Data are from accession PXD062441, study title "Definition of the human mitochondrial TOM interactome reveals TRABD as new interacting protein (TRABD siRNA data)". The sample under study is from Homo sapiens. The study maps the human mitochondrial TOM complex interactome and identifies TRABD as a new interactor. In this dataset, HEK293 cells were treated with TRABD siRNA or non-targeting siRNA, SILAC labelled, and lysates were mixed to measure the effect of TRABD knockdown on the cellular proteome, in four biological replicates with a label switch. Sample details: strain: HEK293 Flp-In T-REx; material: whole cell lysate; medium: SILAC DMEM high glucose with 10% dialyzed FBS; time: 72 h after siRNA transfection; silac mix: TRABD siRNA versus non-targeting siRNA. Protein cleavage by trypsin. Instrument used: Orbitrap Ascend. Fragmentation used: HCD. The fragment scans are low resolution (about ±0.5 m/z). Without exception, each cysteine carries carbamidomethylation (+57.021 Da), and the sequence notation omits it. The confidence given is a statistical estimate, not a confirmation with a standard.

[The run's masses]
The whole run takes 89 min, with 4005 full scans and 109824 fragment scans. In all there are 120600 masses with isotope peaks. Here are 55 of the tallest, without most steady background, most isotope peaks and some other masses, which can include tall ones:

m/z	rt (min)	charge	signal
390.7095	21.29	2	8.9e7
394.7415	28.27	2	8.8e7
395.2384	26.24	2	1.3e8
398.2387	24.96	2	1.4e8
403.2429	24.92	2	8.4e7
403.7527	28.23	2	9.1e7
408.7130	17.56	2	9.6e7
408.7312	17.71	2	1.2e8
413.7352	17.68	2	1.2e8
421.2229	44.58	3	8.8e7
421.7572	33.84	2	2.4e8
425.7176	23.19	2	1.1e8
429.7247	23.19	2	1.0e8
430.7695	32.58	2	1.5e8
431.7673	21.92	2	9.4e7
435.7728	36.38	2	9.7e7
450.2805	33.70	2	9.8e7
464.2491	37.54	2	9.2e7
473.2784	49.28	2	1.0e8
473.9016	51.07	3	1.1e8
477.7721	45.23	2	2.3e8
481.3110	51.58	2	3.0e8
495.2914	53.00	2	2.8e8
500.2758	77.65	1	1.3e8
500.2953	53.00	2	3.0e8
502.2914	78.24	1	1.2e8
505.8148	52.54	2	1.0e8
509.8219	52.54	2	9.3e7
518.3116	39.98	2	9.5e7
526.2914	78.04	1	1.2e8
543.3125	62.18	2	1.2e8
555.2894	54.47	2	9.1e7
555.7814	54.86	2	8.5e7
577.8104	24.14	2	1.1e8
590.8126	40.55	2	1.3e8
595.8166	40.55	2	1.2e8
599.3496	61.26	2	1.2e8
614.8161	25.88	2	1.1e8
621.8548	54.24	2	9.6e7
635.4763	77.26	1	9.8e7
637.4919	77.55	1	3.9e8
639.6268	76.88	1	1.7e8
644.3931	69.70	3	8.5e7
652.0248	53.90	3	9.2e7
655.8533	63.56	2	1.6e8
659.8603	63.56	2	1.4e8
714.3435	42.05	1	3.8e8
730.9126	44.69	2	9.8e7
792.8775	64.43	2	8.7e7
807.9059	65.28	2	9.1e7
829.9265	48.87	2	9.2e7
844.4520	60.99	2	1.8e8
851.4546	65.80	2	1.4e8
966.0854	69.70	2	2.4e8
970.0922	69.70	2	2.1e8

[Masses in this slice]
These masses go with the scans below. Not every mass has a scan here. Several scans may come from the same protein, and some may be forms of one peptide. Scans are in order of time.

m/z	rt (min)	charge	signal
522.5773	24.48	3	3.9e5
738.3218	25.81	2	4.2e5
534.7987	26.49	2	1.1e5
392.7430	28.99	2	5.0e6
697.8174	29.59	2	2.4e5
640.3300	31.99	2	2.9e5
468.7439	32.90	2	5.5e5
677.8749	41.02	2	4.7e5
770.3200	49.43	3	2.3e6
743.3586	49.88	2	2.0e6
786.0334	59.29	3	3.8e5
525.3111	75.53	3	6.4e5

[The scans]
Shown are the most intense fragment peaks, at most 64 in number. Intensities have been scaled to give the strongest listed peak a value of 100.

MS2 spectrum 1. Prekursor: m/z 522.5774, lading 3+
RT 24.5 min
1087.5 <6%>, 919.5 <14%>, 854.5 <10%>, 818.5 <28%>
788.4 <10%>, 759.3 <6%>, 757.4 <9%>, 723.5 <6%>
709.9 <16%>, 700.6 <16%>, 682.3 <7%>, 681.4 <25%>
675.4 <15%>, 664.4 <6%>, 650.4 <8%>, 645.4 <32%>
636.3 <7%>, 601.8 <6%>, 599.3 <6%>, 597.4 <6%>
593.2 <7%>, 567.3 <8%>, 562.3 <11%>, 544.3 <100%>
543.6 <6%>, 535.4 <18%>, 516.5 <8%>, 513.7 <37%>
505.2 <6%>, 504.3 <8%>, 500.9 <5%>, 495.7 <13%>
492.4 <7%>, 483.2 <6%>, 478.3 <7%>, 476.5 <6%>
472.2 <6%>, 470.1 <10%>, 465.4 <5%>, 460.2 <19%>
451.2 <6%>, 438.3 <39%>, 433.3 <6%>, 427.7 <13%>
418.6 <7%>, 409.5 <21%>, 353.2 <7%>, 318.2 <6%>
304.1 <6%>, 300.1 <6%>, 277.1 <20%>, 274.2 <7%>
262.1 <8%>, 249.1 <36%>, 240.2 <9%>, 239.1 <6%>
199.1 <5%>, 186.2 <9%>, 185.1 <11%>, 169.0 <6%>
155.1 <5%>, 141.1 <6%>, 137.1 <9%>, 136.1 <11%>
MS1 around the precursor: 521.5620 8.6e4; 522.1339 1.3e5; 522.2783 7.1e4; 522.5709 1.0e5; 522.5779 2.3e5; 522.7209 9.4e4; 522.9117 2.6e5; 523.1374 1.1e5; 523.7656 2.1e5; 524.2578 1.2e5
Likeliest peptide: FESDPATHNEPGVR[Label:13C(6)15N(4)] (0.99)
Annotation:
- y(1), 185.1
- y(4), 438.3
- y(5), 567.3
- y(6), 681.4
- y(7), 818.5
- y(8), 919.5
- y(8) 2+, 460.2
- y(9) 2+, 495.7
- y(10), 1087.5
- y(10) 2+, 544.3
- y(11) 2+, 601.8
- y(12) 2+, 645.4
- y(13) 2+, 709.9
- b(2), 277.1
- b(4) 2+, 240.2
- y(6)-NH3, 664.4
- y(10)-H2O 2+, 535.4
- y(12)-H2O 2+, 636.3
- a(2), 249.1

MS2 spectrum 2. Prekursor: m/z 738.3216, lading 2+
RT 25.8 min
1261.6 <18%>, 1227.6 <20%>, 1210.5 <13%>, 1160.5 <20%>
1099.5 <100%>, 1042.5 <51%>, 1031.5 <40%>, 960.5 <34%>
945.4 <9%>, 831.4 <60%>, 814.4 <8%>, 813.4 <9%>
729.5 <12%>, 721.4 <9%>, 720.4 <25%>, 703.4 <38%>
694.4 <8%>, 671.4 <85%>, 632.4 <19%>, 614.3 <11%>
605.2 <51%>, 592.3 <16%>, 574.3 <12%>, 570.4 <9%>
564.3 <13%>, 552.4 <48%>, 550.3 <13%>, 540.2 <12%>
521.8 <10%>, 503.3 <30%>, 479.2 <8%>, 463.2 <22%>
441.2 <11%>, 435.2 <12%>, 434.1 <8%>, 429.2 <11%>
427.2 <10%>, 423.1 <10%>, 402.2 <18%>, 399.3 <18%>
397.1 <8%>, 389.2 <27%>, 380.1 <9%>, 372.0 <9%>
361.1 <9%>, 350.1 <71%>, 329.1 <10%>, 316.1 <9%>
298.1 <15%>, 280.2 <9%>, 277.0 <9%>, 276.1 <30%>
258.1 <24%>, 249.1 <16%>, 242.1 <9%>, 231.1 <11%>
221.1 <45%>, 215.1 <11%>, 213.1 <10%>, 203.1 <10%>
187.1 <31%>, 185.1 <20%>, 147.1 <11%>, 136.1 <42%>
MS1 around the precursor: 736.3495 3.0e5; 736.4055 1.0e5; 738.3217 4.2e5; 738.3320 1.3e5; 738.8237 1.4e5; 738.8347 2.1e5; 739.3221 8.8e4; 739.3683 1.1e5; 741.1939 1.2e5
Likeliest peptide: TFQGPNCPATCGR[Label:13C(6)15N(4)] (0.99)
Annotation:
- y(1), 185.1
- y(2), 242.1
- y(3), 402.2
- y(4), 503.3
- y(5), 574.3
- y(6), 671.4
- y(7), 831.4
- y(8), 945.4
- y(9), 1042.5
- y(9) 2+, 521.8
- y(10), 1099.5
- y(10) 2+, 550.3
- y(11), 1227.6
- y(11) 2+, 614.3
- b(2), 249.1
- b(4), 434.1
- y(7)-H2O, 813.4
- y(11)-NH3, 1210.5
- b(2)-H2O, 231.1
- a(2), 221.1
- prec-H2O 2+, 729.5

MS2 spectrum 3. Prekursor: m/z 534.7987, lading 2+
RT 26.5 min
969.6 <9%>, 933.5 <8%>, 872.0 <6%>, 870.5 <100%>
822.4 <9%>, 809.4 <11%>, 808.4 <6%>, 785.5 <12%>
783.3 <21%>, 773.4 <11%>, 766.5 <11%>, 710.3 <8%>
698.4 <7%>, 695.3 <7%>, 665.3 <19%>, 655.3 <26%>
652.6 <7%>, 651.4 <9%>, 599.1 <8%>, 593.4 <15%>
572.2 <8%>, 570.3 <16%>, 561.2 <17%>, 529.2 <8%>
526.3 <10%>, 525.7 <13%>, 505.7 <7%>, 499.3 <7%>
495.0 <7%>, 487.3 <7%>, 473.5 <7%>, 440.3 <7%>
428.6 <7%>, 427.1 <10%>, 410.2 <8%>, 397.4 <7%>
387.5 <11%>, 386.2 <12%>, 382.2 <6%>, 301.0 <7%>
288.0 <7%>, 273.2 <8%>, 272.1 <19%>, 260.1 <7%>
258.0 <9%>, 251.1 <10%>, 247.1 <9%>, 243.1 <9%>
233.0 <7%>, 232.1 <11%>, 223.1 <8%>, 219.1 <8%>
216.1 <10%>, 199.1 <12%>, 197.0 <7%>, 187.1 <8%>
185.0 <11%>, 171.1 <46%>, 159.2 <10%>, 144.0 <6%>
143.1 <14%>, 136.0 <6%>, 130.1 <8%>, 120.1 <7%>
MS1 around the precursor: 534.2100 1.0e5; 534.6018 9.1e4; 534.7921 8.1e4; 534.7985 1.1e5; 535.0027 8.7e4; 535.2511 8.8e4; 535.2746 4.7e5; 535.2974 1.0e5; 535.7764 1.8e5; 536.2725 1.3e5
Likeliest peptide: VVSQEEIVR[Label:13C(6)15N(4)] (0.99)
Annotation:
- y(1), 185.0
- y(3), 397.4
- y(5), 655.3
- y(6), 783.3
- y(7), 870.5
- y(8), 969.6
- b(2), 199.1
- b(7), 785.5
- y(6)-NH3, 766.5
- a(2), 171.1
- a(3), 258.0
- prec-H2O 2+, 525.7

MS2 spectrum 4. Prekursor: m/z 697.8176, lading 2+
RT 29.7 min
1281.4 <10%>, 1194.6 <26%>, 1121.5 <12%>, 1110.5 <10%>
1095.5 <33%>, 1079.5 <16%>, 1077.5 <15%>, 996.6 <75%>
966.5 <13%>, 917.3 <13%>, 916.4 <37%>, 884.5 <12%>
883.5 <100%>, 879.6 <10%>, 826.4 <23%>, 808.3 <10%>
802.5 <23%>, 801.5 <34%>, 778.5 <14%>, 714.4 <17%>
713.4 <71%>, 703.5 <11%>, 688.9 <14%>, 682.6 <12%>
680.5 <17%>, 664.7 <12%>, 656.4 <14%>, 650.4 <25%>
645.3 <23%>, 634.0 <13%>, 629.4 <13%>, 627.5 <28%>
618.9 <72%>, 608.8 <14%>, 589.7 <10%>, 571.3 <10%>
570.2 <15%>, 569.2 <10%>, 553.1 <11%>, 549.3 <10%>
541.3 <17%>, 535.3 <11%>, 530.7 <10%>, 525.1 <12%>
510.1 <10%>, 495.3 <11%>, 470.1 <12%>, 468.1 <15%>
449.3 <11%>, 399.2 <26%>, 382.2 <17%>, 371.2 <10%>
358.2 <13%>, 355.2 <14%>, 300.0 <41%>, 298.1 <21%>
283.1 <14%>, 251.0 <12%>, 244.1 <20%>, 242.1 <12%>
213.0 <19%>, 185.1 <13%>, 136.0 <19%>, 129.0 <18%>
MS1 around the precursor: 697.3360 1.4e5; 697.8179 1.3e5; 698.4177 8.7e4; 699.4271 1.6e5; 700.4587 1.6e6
Likeliest peptide: LSDYDSSEEAIR[Label:13C(6)15N(4)] (0.99)
Annotation:
- y(1), 185.1
- y(5), 627.5
- y(6), 714.4
- y(7), 801.5
- y(8), 916.4
- y(10), 1194.6
- y(9) or b(10)-H2O, 1079.5
- prec-H2O 2+, 688.9
- Y immonium, 136.0
- y(8) isotope, 917.3

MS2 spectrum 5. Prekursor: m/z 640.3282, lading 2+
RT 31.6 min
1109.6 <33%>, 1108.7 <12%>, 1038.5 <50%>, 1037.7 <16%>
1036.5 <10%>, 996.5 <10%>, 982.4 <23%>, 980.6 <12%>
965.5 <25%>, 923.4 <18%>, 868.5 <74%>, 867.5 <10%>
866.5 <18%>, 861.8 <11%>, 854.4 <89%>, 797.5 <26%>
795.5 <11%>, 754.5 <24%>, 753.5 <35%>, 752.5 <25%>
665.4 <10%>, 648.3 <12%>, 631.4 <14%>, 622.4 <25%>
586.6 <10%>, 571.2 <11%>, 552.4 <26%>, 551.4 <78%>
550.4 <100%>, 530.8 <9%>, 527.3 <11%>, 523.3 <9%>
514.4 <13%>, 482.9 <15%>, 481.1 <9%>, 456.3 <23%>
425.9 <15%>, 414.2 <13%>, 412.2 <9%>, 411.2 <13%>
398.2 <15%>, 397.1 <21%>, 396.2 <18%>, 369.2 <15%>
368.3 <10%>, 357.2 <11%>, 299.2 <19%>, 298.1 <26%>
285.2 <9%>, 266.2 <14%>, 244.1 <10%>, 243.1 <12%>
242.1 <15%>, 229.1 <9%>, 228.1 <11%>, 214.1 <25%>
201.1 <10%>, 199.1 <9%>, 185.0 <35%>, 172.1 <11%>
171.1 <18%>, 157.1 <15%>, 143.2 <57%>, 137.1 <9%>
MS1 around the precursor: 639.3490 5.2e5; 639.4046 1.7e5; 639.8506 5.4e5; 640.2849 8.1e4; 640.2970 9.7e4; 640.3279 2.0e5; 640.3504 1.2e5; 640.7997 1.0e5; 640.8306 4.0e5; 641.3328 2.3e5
Likeliest peptide: LAIQGPEDSPSR[Label:13C(6)15N(4)] (0.99)
Annotation:
- y(3), 369.2
- y(4), 456.3
- y(5), 571.2
- y(7), 797.5
- y(8), 854.4
- y(9), 982.4
- b(3), 298.1
- y(9)-NH3, 965.5
- a(2), 157.1
- y(1) or b(2), 185.0
- prec-H2O 2+, 631.4

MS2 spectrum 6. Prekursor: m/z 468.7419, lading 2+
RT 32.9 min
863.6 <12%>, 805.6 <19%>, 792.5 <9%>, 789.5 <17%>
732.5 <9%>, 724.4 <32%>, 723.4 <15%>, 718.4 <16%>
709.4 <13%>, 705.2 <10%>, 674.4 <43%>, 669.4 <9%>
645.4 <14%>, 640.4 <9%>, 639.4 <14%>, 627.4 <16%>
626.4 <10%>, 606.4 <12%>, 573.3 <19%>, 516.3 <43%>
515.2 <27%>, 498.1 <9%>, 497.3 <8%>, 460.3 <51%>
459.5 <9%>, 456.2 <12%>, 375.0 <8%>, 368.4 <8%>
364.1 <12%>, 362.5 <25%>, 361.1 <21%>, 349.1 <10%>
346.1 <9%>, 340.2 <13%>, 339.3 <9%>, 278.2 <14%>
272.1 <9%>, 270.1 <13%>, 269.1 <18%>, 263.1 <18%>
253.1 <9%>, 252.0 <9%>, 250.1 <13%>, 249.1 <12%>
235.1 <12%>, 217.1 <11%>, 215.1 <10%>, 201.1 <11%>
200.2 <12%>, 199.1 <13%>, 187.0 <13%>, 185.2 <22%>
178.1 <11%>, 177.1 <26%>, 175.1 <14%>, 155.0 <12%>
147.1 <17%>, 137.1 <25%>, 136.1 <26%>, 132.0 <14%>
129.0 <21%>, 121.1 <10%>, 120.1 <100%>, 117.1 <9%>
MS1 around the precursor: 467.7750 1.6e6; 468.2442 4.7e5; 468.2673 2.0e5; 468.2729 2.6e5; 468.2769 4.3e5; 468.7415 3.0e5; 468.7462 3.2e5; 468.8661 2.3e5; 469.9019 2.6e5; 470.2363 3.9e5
Likeliest peptide: FDTLVGER (0.99)
Annotation:
- y(1), 175.1
- y(3), 361.1
- y(4), 460.3
- y(5), 573.3
- y(6), 674.4
- y(7), 789.5
- b(2), 263.1
- b(3), 364.1
- b(3)-H2O, 346.1
- a(2), 235.1

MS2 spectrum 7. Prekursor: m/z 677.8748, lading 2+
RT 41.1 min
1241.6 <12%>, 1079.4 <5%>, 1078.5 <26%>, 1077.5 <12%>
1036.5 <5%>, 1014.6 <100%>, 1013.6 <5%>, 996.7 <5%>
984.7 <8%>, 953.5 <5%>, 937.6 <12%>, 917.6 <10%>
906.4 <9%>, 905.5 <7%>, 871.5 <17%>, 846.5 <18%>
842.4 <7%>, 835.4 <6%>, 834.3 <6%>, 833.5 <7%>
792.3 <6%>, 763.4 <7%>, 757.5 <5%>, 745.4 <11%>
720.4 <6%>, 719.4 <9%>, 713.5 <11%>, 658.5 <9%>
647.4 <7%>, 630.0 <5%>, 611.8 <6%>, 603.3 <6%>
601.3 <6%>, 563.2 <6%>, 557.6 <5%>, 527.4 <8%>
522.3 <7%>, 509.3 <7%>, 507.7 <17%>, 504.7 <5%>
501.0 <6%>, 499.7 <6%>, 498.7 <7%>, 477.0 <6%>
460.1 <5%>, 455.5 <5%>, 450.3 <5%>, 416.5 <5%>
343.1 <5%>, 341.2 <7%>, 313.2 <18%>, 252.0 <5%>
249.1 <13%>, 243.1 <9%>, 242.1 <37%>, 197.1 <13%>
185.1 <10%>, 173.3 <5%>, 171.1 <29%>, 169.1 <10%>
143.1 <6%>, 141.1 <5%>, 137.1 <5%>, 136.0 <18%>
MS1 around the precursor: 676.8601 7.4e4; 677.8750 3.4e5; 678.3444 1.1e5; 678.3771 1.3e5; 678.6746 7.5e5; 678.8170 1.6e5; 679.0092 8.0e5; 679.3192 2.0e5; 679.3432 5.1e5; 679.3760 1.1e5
Likeliest peptide: LGAVPATSGPTTFK[Label:13C(6)15N(2)] (0.99)
Annotation:
- y(5), 601.3
- y(6), 658.5
- y(7), 745.4
- y(8), 846.5
- y(9), 917.6
- y(10), 1014.6
- y(10) 2+, 507.7
- y(13), 1241.6
- b(2), 171.1
- b(3), 242.1
- b(4), 341.2
- b(6), 509.3
- b(10)-H2O, 833.5
- a(2), 143.1
- a(4), 313.2

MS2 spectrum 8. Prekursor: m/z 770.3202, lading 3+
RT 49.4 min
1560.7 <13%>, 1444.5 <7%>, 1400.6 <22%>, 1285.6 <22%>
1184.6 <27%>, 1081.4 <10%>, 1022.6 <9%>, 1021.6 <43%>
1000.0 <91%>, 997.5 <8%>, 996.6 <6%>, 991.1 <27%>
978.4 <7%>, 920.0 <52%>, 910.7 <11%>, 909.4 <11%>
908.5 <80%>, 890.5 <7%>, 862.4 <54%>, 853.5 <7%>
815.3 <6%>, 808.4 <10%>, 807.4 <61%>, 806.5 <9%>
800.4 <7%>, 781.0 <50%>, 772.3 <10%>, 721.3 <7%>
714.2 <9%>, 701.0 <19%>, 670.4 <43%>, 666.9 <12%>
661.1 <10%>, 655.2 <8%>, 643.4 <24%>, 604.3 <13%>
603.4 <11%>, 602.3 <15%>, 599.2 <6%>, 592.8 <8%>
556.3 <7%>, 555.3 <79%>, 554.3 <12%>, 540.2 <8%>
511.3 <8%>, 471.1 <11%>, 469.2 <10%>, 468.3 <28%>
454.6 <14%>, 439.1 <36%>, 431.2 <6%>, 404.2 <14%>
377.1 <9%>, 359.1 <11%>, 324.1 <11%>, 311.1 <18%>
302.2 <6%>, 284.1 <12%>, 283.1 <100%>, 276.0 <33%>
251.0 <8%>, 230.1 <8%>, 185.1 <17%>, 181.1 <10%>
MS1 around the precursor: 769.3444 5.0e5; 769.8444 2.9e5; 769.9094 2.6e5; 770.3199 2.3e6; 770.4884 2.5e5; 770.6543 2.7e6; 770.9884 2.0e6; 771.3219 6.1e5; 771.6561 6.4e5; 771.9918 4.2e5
Likeliest peptide: FYCDYCDTYLTHDSPSVR[Label:13C(6)15N(4)] (0.99)
Annotation:
- y(1), 185.1
- y(4), 468.3
- y(5), 555.3
- y(6), 670.4
- y(7), 807.4
- y(7) 2+, 404.2
- y(8), 908.5
- y(9), 1021.6
- y(9) 2+, 511.3
- y(10), 1184.6
- y(10) 2+, 592.8
- y(11), 1285.6
- y(11) 2+, 643.4
- y(12), 1400.6
- y(12) 2+, 701.0
- y(13), 1560.7
- y(13) 2+, 781.0
- y(14) 2+, 862.4
- y(15) 2+, 920.0
- y(16) 2+, 1000.0
- y(17) 2+, 1081.4
- b(2), 311.1
- b(3), 471.1
- y(8)-H2O, 890.5
- y(14)-H2O 2+, 853.5
- y(16)-H2O 2+, 991.1
- a(2), 283.1
- y(13)-NH3 2+ or y(13)-H2O 2+, 772.3
- y(4) isotope, 469.2
- y(5) isotope, 556.3
- y(7) isotope, 808.4
- y(8) isotope, 909.4
- y(9) isotope, 1022.6

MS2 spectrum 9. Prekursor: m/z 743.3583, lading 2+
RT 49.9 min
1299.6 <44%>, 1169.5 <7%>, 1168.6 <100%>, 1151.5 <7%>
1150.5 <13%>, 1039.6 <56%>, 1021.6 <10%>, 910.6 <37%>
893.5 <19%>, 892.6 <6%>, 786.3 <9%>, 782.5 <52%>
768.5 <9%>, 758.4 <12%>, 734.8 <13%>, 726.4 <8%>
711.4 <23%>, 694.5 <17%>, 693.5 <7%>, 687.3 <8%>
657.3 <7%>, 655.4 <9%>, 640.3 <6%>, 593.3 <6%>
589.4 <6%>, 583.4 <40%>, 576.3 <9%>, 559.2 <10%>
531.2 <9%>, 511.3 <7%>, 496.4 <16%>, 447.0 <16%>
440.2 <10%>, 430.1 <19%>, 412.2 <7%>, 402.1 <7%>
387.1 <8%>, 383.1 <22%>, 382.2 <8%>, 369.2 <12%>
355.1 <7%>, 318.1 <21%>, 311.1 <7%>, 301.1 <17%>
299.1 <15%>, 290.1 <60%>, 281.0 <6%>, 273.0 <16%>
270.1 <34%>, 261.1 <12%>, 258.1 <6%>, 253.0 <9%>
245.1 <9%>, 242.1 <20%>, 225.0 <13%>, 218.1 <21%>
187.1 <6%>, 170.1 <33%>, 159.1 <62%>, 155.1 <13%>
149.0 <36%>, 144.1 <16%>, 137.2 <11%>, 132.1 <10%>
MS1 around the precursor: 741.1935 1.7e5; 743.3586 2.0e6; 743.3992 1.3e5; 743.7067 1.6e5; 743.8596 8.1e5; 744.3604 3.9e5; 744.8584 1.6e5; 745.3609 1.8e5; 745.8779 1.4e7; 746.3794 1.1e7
Likeliest peptide: WMEEQAQSLIDK[Label:13C(6)15N(2)] (0.99)
Annotation:
- y(1), 155.1
- y(2), 270.1
- y(3), 383.1
- y(4), 496.4
- y(5), 583.4
- y(6), 711.4
- y(7), 782.5
- y(8), 910.6
- y(9), 1039.6
- y(10), 1168.6
- y(11), 1299.6
- b(2), 318.1
- b(4), 576.3
- y(1)-H2O, 137.2
- y(6)-H2O, 693.5
- y(6)-NH3, 694.5
- y(8)-H2O, 892.6
- y(8)-NH3, 893.5
- y(9)-H2O, 1021.6
- y(9)-H2O 2+, 511.3
- y(10)-H2O, 1150.5
- b(2)-NH3, 301.1
- b(3)-NH3, 430.1
- b(4)-NH3, 559.2
- b(5)-NH3, 687.3
- b(6)-NH3, 758.4
- a(2), 290.1
- b(3) or y(8)-H2O 2+, 447.0
- y(10) isotope, 1169.5

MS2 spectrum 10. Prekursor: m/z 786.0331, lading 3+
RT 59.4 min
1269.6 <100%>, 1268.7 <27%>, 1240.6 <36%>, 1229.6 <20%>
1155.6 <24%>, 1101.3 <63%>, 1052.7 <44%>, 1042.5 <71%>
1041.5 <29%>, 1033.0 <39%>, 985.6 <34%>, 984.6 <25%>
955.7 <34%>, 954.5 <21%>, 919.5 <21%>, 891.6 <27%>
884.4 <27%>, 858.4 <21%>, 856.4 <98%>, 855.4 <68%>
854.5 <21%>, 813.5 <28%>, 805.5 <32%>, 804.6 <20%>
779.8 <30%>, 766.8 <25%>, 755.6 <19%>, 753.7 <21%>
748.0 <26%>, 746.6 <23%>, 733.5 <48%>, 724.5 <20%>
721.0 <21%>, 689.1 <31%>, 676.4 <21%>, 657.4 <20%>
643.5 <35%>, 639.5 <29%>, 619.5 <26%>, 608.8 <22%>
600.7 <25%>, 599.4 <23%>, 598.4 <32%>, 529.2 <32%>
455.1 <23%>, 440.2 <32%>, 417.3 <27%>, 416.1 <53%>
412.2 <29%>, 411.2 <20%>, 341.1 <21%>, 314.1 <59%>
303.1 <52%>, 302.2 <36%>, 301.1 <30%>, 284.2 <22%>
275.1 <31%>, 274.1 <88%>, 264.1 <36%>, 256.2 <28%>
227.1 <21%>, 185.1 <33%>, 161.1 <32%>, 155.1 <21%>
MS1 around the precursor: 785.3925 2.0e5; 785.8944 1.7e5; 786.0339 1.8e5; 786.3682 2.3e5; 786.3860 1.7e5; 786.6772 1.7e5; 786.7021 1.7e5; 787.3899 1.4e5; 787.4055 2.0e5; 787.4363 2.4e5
Likeliest peptide: QYPWGVVQVENENHCDFVK[Label:13C(6)15N(2)] (0.35)
Annotation:
- y(1), 155.1
- y(5), 676.4
- y(15) 2+, 891.6
- y(16) 2+, 984.6
- y(17) 2+, 1033.0
- y(17) 3+, 689.1
- b(9) 2+, 529.2
- b(18) 2+, 1101.3
- y(13)-H2O 2+, 804.6
- b(2)-H2O, 274.1
- a(2), 264.1
- y(6) or y(13) 2+, 813.5

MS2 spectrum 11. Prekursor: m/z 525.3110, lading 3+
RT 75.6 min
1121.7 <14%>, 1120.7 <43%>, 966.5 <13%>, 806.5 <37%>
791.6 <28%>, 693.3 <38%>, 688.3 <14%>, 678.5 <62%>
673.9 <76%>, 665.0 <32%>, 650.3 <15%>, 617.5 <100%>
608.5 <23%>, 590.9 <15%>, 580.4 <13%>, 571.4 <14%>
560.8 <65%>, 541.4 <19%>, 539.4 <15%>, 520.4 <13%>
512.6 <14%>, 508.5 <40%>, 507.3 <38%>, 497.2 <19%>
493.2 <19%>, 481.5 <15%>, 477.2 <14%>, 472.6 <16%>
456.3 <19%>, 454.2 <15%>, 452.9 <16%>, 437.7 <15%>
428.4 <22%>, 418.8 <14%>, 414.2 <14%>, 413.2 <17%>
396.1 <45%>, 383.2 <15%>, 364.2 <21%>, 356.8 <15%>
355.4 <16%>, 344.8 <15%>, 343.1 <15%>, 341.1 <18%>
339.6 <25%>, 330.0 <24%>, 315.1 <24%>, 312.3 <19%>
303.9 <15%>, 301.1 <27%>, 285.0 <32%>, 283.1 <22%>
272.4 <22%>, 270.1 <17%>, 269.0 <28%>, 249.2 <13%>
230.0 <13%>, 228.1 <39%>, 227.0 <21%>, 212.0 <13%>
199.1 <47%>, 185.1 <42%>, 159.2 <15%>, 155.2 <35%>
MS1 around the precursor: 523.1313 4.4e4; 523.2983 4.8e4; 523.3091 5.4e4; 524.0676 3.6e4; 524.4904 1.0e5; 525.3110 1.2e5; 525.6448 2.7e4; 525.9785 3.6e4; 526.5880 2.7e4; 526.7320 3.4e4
Likeliest peptide: AGVLLSEILHLLCK[Label:13C(6)15N(2)] (0.99)
Annotation:
- y(1), 155.2
- y(2), 315.1
- y(3), 428.4
- y(5), 678.5
- y(6), 791.6
- y(7) 2+, 452.9
- y(9), 1120.7
- y(9) 2+, 560.8
- y(10) 2+, 617.5
- y(11) 2+, 673.9
- b(3), 228.1
- b(4), 341.1
- b(5), 454.2
- b(10)-H2O 2+ or y(8)-H2O 2+, 508.5
- y(4) or b(6), 541.4
- y(9) isotope, 1121.7

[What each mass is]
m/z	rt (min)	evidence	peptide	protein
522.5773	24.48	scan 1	FESDPATHNEPGVR[Label:13C(6)15N(4)]	SEPTIN11
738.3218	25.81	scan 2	TFQGPNCPATCGR[Label:13C(6)15N(4)]	AAMP
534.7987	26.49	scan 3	VVSQEEIVR[Label:13C(6)15N(4)]	ABCB1
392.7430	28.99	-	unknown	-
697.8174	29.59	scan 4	LSDYDSSEEAIR[Label:13C(6)15N(4)]	SKIC3
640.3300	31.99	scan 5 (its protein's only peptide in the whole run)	LAIQGPEDSPSR[Label:13C(6)15N(4)]	MLF2 (rests on one peptide)
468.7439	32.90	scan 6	FDTLVGER	ABCB1 (or a close relative)
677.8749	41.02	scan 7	LGAVPATSGPTTFK[Label:13C(6)15N(2)]	ZNF512
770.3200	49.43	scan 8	FYCDYCDTYLTHDSPSVR[Label:13C(6)15N(4)]	SNRPC
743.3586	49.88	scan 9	WMEEQAQSLIDK[Label:13C(6)15N(2)]	SNRPC
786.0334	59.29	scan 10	QYPWGVVQVENENHCDFVK[Label:13C(6)15N(2)] (only a guess)	SEPTIN11 (or a close relative), if the peptide is right
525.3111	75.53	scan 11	AGVLLSEILHLLCK[Label:13C(6)15N(2)]	EIF4G3

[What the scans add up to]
- Scans 3 and 6: 2 peptides of ATP-dependent translocase ABCB1 (ABCB1, P08183). These scans cover residues 520-527 and 1139-1147 of its 1280 residues. 1 of the peptides could also come from a close relative.
- Scans 8 and 9: 2 peptides of U1 small nuclear ribonucleoprotein C (SNRPC, P09234). These scans cover residues 4-21 and 41-52 of its 159 residues.